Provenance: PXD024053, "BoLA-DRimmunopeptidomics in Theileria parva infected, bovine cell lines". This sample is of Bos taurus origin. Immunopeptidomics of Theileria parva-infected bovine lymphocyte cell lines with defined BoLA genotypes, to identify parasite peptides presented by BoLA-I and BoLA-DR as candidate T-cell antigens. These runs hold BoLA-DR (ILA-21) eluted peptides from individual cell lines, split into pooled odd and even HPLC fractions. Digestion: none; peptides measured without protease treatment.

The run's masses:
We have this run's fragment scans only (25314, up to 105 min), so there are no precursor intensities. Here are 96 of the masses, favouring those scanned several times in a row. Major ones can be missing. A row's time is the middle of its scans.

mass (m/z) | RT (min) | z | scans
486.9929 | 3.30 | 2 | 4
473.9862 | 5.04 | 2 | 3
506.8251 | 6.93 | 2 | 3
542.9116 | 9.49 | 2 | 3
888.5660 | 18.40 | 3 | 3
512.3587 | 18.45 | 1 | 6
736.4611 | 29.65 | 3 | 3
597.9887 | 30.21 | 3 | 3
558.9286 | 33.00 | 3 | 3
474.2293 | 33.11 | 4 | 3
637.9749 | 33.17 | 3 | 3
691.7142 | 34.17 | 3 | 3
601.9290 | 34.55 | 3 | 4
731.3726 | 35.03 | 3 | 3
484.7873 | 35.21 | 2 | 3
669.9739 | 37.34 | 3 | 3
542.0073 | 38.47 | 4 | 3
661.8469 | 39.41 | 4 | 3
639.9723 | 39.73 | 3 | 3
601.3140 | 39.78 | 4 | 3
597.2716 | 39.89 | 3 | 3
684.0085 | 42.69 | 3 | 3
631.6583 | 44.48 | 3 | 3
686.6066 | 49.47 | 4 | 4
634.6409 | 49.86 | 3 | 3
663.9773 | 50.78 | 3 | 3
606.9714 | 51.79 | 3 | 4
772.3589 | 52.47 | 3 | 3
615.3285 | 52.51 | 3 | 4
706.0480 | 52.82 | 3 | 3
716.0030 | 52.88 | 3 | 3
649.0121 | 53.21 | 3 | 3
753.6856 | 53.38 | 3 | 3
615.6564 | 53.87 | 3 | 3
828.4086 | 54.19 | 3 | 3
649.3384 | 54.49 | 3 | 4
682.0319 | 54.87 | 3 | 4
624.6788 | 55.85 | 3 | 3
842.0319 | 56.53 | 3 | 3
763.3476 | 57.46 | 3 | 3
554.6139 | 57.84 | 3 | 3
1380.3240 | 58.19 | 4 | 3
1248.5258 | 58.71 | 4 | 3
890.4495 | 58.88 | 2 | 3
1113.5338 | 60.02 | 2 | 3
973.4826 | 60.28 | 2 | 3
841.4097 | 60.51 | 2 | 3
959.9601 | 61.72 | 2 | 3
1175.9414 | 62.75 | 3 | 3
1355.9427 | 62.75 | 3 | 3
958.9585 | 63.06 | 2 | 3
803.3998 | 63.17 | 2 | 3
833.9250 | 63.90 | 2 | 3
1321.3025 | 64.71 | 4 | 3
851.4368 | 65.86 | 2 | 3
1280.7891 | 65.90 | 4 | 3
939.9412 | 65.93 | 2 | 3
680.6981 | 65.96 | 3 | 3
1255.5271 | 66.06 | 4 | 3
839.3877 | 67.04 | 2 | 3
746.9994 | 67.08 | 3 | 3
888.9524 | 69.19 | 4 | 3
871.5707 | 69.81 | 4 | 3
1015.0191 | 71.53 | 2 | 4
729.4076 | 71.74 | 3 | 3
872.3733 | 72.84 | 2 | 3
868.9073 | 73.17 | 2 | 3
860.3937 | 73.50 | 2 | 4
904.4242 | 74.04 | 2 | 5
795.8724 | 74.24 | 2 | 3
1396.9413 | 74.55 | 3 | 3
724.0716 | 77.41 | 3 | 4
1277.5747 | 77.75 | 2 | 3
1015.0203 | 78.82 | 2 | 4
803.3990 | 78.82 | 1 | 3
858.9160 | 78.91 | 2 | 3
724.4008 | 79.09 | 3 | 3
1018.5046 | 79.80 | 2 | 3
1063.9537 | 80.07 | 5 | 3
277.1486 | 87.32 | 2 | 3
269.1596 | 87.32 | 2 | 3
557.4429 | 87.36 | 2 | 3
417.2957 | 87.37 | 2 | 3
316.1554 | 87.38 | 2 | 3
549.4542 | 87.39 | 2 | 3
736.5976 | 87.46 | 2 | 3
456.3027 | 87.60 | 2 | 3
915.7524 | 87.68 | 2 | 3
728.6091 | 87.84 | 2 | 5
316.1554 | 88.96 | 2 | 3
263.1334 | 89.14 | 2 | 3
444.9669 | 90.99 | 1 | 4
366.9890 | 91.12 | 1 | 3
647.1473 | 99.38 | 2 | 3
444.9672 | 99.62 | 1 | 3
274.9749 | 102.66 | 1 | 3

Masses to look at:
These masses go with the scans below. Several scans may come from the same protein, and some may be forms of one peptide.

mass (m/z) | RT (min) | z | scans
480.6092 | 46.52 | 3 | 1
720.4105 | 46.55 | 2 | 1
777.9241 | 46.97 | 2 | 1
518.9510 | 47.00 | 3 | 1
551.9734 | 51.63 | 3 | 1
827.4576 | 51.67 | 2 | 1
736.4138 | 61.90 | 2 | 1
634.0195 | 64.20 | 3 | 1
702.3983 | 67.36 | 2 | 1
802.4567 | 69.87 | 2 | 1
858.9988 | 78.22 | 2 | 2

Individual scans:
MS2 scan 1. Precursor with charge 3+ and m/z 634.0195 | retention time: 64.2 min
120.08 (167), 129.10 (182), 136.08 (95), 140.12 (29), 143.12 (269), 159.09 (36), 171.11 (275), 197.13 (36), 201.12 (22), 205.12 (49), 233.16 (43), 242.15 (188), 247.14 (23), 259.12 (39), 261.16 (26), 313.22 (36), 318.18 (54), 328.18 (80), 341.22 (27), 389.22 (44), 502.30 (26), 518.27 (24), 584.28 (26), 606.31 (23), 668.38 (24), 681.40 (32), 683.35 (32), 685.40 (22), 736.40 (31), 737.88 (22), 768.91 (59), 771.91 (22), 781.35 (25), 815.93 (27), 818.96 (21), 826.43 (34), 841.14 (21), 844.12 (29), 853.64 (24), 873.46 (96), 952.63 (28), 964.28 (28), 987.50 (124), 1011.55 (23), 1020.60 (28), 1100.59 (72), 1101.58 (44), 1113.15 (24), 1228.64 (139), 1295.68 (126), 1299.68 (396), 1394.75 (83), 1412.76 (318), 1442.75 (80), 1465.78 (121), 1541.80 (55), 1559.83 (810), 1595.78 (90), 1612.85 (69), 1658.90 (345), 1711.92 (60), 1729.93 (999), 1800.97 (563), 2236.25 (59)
Proposed peptide: VAAVFIAQLNHRSLDFV
Estimated probability: 99%
Assigned peaks:
- 736.40: y6
- 873.46: y7
- 987.50: y8
- 1100.59: y9
- 1228.64: y10
- 1299.68: y11
- 1412.76: y12
- 1559.83: y13
- 1658.90: y14
- 1729.93: y15
- 1800.97: y16
- 171.11: b2
- 242.15: b3
- 341.22: b4
- 247.14: y2-H2O
- 606.31: y10-NH3²⁺
- 1394.75: y12-H2O
- 1541.80: y13-H2O
- 771.91: y13-NH3²⁺
- 1711.92: y15-H2O
- 143.12: a2
- 313.22: a4
- 201.12: int(SL)
- 233.16: int(FI-CO)
- 261.16: int(FI)
- 318.18: int(AVF)
- 389.22: int(AAVF)
- 120.08: imm F

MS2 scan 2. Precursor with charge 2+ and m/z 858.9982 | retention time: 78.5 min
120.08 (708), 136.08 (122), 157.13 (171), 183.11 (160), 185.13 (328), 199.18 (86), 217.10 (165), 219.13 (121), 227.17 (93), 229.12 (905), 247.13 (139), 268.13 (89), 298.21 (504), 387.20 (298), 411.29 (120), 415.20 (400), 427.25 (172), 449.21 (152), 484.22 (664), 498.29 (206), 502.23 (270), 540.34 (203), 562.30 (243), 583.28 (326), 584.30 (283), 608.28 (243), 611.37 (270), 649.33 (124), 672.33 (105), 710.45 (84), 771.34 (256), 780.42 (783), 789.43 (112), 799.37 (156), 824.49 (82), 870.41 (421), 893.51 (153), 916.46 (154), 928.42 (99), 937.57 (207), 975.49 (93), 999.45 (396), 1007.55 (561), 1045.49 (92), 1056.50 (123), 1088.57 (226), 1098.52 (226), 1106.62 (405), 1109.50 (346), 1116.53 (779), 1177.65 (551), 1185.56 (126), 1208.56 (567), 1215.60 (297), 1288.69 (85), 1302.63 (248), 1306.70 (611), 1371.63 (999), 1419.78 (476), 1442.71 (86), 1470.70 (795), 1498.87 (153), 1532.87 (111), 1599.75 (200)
Proposed peptide: AIILEAVNLPVHDISL
Estimated probability: 99%
Assigned peaks:
- 219.13: y2
- 584.30: y5
- 780.42: y7
- 893.51: y8
- 1007.55: y9
- 1106.62: y10
- 1177.65: y11
- 1306.70: y12
- 1419.78: y13
- 1532.87: y14
- 185.13: b2
- 298.21: b3
- 411.29: b4
- 540.34: b5
- 611.37: b6
- 710.45: b7
- 824.49: b8
- 937.57: b9
- 1498.87: b14
- 1288.69: y12-H2O
- 157.13: a2
- 427.25: int(ILEA)
- 449.21: int(PVHD)
- 562.30: int(PVHDI)
- 649.33: int(PVHDIS)

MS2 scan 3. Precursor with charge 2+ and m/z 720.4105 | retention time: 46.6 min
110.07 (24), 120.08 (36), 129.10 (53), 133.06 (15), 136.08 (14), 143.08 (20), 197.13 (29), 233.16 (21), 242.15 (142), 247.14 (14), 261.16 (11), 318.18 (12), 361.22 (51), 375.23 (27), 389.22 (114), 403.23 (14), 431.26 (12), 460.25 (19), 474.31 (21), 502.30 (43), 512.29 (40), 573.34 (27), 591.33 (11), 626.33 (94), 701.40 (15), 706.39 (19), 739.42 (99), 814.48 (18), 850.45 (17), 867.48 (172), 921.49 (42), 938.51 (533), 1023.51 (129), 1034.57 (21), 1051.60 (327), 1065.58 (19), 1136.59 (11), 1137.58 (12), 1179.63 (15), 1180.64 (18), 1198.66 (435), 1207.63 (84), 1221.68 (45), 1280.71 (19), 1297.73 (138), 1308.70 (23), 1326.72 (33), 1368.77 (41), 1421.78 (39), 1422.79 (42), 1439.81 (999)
Proposed peptide: AAVFIAQLNHRSL
Estimated probability: 99%
Assigned peaks:
- 375.23: y3
- 512.29: y4
- 626.33: y5
- 739.42: y6
- 867.48: y7
- 938.51: y8
- 1051.60: y9
- 1198.66: y10
- 1297.73: y11
- 1368.77: y12
- 143.08: b2
- 242.15: b3
- 389.22: b4
- 502.30: b5
- 573.34: b6
- 701.40: b7
- 814.48: b8
- 1065.58: b10
- 1221.68: b11
- 1308.70: b12
- 850.45: y7-NH3
- 921.49: y8-NH3
- 1034.57: y9-NH3
- 591.33: y10-NH3²⁺
- 1280.71: y11-NH3
- 361.22: a4
- 474.31: a5
- 1439.81: parent
- 233.16: int(FI-CO)
- 247.14: int(VF)
- 261.16: int(FI)
- 318.18: int(AVF)
- 431.26: int(AVFI)
- 460.25: int(FIAQ)
- 110.07: imm H
- 120.08: imm F

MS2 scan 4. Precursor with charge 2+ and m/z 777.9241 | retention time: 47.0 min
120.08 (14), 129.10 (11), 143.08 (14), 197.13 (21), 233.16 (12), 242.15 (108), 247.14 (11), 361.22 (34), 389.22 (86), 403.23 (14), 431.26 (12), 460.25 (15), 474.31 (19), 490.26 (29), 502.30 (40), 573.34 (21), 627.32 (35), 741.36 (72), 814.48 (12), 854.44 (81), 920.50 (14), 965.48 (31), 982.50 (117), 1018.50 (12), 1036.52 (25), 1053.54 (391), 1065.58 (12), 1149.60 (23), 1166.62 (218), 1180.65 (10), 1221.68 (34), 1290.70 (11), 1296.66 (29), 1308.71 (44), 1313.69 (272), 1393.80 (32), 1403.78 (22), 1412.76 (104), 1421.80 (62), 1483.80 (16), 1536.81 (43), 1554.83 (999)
Relative to scan 3, the neutral mass is about 115.03 Da heavier. Shared peaks include scan 3's b3, b4, b5, b6, b8, b10, b11 and b12. Shifted by that mass: scan 3's y3 to 490.26 (y4 here), y4 to 627.32 (y5 here), y5 to 741.36 (y6 here), y6 to 854.44 (y7 here), y7 to 982.50 (y8 here).
Proposed peptide: AAVFIAQLNHRSLD
Estimated probability: 99%
Assigned peaks:
- 490.26: y4
- 627.32: y5
- 741.36: y6
- 854.44: y7
- 982.50: y8
- 1053.54: y9
- 1166.62: y10
- 1313.69: y11
- 1412.76: y12
- 1483.80: y13
- 143.08: b2
- 242.15: b3
- 389.22: b4
- 502.30: b5
- 573.34: b6
- 814.48: b8
- 1065.58: b10
- 1221.68: b11
- 1308.71: b12
- 1421.80: b13
- 965.48: y8-NH3
- 1036.52: y9-NH3
- 1149.60: y10-NH3
- 1296.66: y11-NH3
- 1290.70: b12-H2O
- 1403.78: b13-H2O
- 361.22: a4
- 474.31: a5
- 1393.80: a13
- 1554.83: parent
- 247.14: int(VF)
- 431.26: int(AVFI)
- 460.25: int(FIAQ)
- 120.08: imm F

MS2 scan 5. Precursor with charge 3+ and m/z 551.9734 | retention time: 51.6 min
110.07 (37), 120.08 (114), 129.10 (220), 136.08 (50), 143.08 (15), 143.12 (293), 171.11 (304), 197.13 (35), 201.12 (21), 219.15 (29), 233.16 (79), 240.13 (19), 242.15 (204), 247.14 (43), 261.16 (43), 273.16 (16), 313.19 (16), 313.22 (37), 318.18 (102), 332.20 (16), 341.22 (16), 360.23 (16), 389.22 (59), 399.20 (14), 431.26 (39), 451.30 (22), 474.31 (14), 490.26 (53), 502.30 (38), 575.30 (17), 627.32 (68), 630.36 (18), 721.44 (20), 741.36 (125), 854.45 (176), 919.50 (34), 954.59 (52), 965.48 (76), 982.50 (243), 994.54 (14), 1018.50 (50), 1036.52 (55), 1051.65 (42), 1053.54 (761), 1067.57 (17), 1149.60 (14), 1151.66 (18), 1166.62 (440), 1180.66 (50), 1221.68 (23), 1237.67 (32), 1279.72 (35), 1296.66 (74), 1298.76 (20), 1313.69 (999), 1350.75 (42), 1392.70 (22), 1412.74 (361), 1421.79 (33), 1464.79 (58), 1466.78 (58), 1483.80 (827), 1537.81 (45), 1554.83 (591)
Compared with scan 4, the neutral mass is about 99.06 Da heavier. Recurring here: scan 4's y5, y6, y7, y8, y9, y10, y11 and y13. Shifted by that mass: that scan's b2 to 242.15 (b3 here), b3 to 341.22 (b4 here).
Proposed peptide: VAAVFIAQLNHRSLD
Estimated probability: 99%
Assigned peaks:
- 490.26: y4
- 627.32: y5
- 741.36: y6
- 854.45: y7
- 982.50: y8
- 1053.54: y9
- 1166.62: y10
- 1313.69: y11
- 1483.80: y13
- 1554.83: y14
- 171.11: b2
- 242.15: b3
- 341.22: b4
- 965.48: y8-NH3
- 1036.52: y9-NH3
- 1149.60: y10-NH3
- 575.30: y10-NH3²⁺
- 1296.66: y11-NH3
- 1466.78: y13-NH3
- 1537.81: y14-NH3
- 143.12: a2
- 313.22: a4
- 143.08: int(AA)
- 201.12: int(SL)
- 219.15: int(VF-CO)
- 233.16: int(FI-CO)
- 247.14: int(VF)
- 261.16: int(FI)
- 313.19: int(IAQ)
- 318.18: int(AVF)
- 332.20: int(FIA)
- 360.23: int(VFI)
- 389.22: int(AAVF)
- 431.26: int(AVFI)
- 110.07: imm H
- 120.08: imm F

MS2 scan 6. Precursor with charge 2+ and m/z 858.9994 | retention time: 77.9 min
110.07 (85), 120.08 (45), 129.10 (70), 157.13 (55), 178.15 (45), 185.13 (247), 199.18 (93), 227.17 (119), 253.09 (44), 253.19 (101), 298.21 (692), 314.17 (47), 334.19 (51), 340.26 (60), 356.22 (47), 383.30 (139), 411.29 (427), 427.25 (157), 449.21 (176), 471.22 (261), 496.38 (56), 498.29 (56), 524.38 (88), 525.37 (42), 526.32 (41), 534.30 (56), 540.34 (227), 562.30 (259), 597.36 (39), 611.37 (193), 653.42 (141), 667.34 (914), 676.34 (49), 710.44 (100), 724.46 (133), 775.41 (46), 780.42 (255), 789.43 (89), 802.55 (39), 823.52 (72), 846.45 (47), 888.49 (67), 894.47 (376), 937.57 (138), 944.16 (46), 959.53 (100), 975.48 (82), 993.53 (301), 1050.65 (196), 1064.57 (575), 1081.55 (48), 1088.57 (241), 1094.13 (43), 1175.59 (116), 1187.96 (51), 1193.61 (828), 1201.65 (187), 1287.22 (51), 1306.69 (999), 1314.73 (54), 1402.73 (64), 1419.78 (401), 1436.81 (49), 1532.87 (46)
Proposed peptide: LAIILEAVNLPVHDIS
Estimated probability: 99%
Assigned peaks:
- 471.22: y4
- 667.34: y6
- 780.42: y7
- 894.47: y8
- 993.53: y9
- 1064.57: y10
- 1193.61: y11
- 1306.69: y12
- 1419.78: y13
- 1532.87: y14
- 185.13: b2
- 298.21: b3
- 411.29: b4
- 524.38: b5
- 653.42: b6
- 724.46: b7
- 823.52: b8
- 937.57: b9
- 1050.65: b10
- 1175.59: y11-H2O
- 157.13: a2
- 383.30: a4
- 496.38: a5
- 199.18: int(II-CO)
- 227.17: int(II)
- 253.09: int(HD)
- 314.17: int(LEA)
- 334.19: int(PVH)
- 340.26: int(IIL)
- 356.22: int(ILE)
- 427.25: int(ILEA)
- 449.21: int(PVHD)
- 562.30: int(PVHDI)
- 110.07: imm H

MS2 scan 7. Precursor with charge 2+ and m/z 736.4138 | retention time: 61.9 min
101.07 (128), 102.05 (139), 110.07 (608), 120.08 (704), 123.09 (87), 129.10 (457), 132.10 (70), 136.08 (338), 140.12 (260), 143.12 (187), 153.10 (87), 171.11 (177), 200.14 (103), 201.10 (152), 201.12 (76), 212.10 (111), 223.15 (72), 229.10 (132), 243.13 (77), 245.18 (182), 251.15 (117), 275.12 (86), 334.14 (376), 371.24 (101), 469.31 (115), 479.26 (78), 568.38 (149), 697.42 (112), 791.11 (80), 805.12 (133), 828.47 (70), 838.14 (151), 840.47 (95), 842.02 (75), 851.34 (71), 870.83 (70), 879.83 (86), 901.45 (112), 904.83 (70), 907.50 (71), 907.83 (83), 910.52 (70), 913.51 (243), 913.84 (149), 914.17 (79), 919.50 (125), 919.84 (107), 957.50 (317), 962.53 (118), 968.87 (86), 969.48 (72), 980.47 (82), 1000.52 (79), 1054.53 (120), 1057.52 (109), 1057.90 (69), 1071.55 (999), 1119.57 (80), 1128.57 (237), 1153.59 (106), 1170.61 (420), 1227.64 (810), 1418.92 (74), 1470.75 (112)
Proposed peptide: VAGKIVEMENVGLL
Estimated probability: 99%
Assigned peaks:
- 132.10: y1
- 245.18: y2
- 171.11: b2
- 469.31: b5
- 568.38: b6
- 697.42: b7
- 957.50: b9
- 479.26: b9²⁺
- 1071.55: b10
- 1170.61: b11
- 1227.64: b12
- 153.10: b2-H2O
- 1054.53: b10-NH3
- 1153.59: b11-NH3
- 143.12: a2
- 200.14: a3
- 102.05: imm E

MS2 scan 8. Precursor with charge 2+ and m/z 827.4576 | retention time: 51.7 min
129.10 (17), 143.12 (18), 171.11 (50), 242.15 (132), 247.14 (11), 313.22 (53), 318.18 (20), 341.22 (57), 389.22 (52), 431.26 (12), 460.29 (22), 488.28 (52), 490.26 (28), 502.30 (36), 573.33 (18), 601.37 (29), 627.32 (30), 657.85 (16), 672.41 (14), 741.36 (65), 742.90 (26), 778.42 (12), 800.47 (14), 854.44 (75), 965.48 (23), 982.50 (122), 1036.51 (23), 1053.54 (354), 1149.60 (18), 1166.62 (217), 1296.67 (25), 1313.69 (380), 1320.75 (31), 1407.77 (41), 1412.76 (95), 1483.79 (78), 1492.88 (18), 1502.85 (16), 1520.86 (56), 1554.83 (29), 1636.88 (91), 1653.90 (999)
The same neutral mass as scan 5, at another charge and at about the same time. The peaks in common include that scan's y6, y7, y8, y9, y10, y11, y13 and y14.
Proposed peptide: VAAVFIAQLNHRSLD
Estimated probability: 99%
Assigned peaks:
- 490.26: y4
- 627.32: y5
- 741.36: y6
- 854.44: y7
- 982.50: y8
- 1053.54: y9
- 1166.62: y10
- 1313.69: y11
- 1412.76: y12
- 1483.79: y13
- 1554.83: y14
- 171.11: b2
- 242.15: b3
- 341.22: b4
- 488.28: b5
- 601.37: b6
- 672.41: b7
- 800.47: b8
- 1320.75: b12
- 1407.77: b13
- 1520.86: b14
- 965.48: y8-NH3
- 1036.51: y9-NH3
- 1149.60: y10-NH3
- 1296.67: y11-NH3
- 1502.85: b14-H2O
- 143.12: a2
- 313.22: a4
- 460.29: a5
- 1492.88: a14
- 1653.90: parent
- 247.14: int(VF)
- 318.18: int(AVF)
- 389.22: int(AAVF)
- 431.26: int(AVFI)

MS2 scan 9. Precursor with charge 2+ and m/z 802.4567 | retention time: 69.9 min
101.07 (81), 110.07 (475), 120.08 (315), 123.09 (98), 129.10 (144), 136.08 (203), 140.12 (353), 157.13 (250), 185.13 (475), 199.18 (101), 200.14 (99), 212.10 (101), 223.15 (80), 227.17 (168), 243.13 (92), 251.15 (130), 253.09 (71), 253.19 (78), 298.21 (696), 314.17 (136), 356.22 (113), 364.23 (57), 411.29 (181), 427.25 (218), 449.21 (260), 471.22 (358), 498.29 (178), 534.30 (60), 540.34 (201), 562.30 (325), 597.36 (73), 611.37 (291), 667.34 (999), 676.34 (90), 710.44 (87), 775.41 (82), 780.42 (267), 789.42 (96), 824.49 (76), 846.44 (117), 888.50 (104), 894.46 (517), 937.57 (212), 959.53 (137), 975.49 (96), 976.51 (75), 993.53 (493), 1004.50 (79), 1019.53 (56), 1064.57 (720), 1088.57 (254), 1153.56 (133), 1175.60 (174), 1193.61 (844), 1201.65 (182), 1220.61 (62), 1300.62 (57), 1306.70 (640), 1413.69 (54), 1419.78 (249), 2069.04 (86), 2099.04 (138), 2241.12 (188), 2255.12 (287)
Compared with scan 2, the neutral mass is about 113.08 Da lighter. Recurring here: scan 2's b2, b3, b4, b5, b6, b7, b8 and b9. Shifted by that mass: scan 2's y5 to 471.22 (y4 here), y7 to 667.34 (y6 here), y8 to 780.42 (y7 here), y9 to 894.46 (y8 here), y10 to 993.53 (y9 here).
Proposed peptide: AIILEAVNLPVHDIS
Estimated probability: 99%
Assigned peaks:
- 471.22: y4
- 667.34: y6
- 780.42: y7
- 894.46: y8
- 993.53: y9
- 1064.57: y10
- 1193.61: y11
- 1306.70: y12
- 1419.78: y13
- 185.13: b2
- 298.21: b3
- 411.29: b4
- 540.34: b5
- 611.37: b6
- 710.44: b7
- 824.49: b8
- 937.57: b9
- 976.51: y9-NH3
- 1175.60: y11-H2O
- 157.13: a2
- 199.18: int(II-CO)
- 227.17: int(II)
- 243.13: int(LE)
- 253.09: int(HD)
- 314.17: int(LEA)
- 356.22: int(ILE)
- 427.25: int(ILEA)
- 449.21: int(PVHD)
- 562.30: int(PVHDI)
- 110.07: imm H

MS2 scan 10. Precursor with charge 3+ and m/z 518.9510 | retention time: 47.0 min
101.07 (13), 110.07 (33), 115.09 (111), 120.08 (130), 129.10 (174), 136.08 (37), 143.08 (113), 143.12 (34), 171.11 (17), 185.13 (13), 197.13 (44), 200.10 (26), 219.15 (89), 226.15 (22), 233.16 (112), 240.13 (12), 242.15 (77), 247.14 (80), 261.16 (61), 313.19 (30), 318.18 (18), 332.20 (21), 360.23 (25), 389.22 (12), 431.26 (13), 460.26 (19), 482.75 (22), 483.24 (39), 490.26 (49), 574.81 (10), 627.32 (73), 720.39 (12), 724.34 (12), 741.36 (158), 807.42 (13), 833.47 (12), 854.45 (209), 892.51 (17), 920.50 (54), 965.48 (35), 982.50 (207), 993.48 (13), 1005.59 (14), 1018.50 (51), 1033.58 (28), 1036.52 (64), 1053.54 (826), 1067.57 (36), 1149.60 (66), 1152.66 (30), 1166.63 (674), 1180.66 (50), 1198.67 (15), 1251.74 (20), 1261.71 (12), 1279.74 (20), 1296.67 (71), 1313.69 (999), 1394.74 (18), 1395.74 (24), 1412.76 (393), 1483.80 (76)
Same neutral mass as scan 4, in a different charge state and at about the same time. The peaks in common include scan 4's y6, y7, y8, y9, y10, y11, y12 and y13.
Proposed peptide: AAVFIAQLNHRSLD
Estimated probability: 99%
Assigned peaks:
- 490.26: y4
- 627.32: y5
- 741.36: y6
- 854.45: y7
- 982.50: y8
- 1053.54: y9
- 1166.63: y10
- 1313.69: y11
- 1412.76: y12
- 1483.80: y13
- 143.08: b2
- 242.15: b3
- 389.22: b4
- 724.34: y6-NH3
- 965.48: y8-NH3
- 482.75: y8-H2O²⁺
- 483.24: y8-NH3²⁺
- 1036.52: y9-NH3
- 1149.60: y10-NH3
- 574.81: y10-H2O²⁺
- 1296.67: y11-NH3
- 1394.74: y12-H2O
- 1395.74: y12-NH3
- 115.09: a2
- 143.12: int(AV-CO)
- 171.11: int(AV)
- 185.13: int(IA)
- 200.10: int(AQ)
- 219.15: int(VF-CO)
- 233.16: int(FI-CO)
- 247.14: int(VF)
- 261.16: int(FI)
- 313.19: int(IAQ)
- 318.18: int(AVF)
- 332.20: int(FIA)
- 360.23: int(VFI)
- 431.26: int(AVFI)
- 460.26: int(FIAQ)
- 101.07: imm Q
- 110.07: imm H
- 120.08: imm F

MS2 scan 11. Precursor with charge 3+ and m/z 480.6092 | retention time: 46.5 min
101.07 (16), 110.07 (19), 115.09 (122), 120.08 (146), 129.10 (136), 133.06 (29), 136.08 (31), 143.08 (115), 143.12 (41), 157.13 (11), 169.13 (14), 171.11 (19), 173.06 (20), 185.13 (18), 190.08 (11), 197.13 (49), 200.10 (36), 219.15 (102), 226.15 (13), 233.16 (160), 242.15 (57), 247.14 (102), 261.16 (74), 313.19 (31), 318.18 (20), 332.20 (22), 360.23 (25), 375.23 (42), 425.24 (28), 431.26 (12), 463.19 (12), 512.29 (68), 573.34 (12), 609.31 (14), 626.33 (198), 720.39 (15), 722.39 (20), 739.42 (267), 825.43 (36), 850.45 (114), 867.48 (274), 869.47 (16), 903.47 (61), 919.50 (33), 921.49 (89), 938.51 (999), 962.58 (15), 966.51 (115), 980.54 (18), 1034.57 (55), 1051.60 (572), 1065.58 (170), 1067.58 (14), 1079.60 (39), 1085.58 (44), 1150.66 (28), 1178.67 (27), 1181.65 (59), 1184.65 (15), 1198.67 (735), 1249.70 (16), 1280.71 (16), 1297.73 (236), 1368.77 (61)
The same neutral mass as scan 3, at another charge and at about the same time. Recurring here: scan 3's y5, y6, y7, y8, y9, y10, y11 and y12.
Proposed peptide: AAVFIAQLNHRSL
Estimated probability: 99%
Assigned peaks:
- 375.23: y3
- 512.29: y4
- 626.33: y5
- 739.42: y6
- 867.48: y7
- 938.51: y8
- 1051.60: y9
- 1198.67: y10
- 1297.73: y11
- 1368.77: y12
- 143.08: b2
- 242.15: b3
- 573.34: b6
- 1065.58: b10
- 609.31: y5-NH3
- 722.39: y6-NH3
- 850.45: y7-NH3
- 425.24: y7-H2O²⁺
- 921.49: y8-NH3
- 1034.57: y9-NH3
- 1181.65: y10-NH3
- 1280.71: y11-NH3
- 115.09: a2
- 143.12: int(AV-CO)
- 157.13: int(IA-CO)
- 171.11: int(AV)
- 185.13: int(IA)
- 200.10: int(AQ)
- 219.15: int(VF-CO)
- 233.16: int(FI-CO)
- 247.14: int(VF)
- 261.16: int(FI)
- 313.19: int(IAQ)
- 318.18: int(AVF)
- 332.20: int(FIA)
- 360.23: int(VFI)
- 431.26: int(AVFI)
- 101.07: imm Q
- 110.07: imm H
- 120.08: imm F

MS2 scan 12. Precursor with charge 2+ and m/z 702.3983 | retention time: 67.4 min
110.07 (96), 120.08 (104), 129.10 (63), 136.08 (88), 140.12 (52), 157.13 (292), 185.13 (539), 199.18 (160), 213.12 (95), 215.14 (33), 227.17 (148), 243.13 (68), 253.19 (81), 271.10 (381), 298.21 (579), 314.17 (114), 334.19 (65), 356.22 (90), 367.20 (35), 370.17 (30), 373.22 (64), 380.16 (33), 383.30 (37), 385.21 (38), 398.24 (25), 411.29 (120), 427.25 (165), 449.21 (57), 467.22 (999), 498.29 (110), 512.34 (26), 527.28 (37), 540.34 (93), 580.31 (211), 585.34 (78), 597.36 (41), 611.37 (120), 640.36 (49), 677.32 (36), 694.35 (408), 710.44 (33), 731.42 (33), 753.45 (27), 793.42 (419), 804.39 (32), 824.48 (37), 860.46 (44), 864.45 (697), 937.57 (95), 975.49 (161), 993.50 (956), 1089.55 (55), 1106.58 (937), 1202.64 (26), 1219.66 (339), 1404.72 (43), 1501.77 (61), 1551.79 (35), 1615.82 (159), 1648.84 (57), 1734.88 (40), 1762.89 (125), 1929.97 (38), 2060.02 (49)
Relative to scan 9, the neutral mass is about 200.12 Da lighter. Shared peaks include that scan's b2, b3, b4, b5, b6, b7, b8 and b9. Shifted by that mass: scan 9's y4 to 271.10 (y2 here), y6 to 467.22 (y4 here), y7 to 580.31 (y5 here), y8 to 694.35 (y6 here), y9 to 793.42 (y7 here).
Proposed peptide: AIILEAVNLPVHD
Estimated probability: 99%
Assigned peaks:
- 271.10: y2
- 370.17: y3
- 467.22: y4
- 580.31: y5
- 694.35: y6
- 793.42: y7
- 864.45: y8
- 993.50: y9
- 1106.58: y10
- 1219.66: y11
- 185.13: b2
- 298.21: b3
- 411.29: b4
- 540.34: b5
- 611.37: b6
- 710.44: b7
- 824.48: b8
- 937.57: b9
- 449.21: y4-H2O
- 677.32: y6-NH3
- 975.49: y9-H2O
- 1089.55: y10-NH3
- 1202.64: y11-NH3
- 157.13: a2
- 383.30: a4
- 512.34: a5
- 199.18: int(II-CO)
- 215.14: int(LE-CO)
- 227.17: int(II)
- 243.13: int(LE)
- 314.17: int(LEA)
- 334.19: int(PVH)
- 356.22: int(ILE)
- 398.24: int(AVNL)
- 427.25: int(ILEA)
- 110.07: imm H
Further peaks fit a co-eluting peptide: NPPYDKGAFRIEINFPAEYPFKPP, charge 4, m/z 702.61; its peaks: y2 213.12, y5 585.34, b13 1501.77, b14 1615.82, b15 1762.89, b18 2060.02

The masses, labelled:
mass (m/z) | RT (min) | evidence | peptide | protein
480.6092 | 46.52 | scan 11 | AAVFIAQLNHRSL | SLC1A5
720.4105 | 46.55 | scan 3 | AAVFIAQLNHRSL | SLC1A5
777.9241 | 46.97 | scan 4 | AAVFIAQLNHRSLD | SLC1A5
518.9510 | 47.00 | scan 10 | AAVFIAQLNHRSLD | SLC1A5
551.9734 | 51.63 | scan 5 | VAAVFIAQLNHRSLD | SLC1A5
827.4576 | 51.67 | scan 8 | VAAVFIAQLNHRSLD | SLC1A5
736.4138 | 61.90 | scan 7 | VAGKIVEMENVGLL | SLC1A5
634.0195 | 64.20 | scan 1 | VAAVFIAQLNHRSLDFV | SLC1A5
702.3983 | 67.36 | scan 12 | AIILEAVNLPVHD | SLC1A5
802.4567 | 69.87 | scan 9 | AIILEAVNLPVHDIS | SLC1A5
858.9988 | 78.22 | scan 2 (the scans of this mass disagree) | AIILEAVNLPVHDISL | SLC1A5

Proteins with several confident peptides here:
- Scans 1, 2, 3, 4, 5, 6, 7, 8, 9, 10, 11 and 12: 9 peptides of Neutral amino acid transporter B(0) (SLC1A5, Q95JC7). These scans cover residues 284-297, 395-411 and 438-454 of its 539 residues.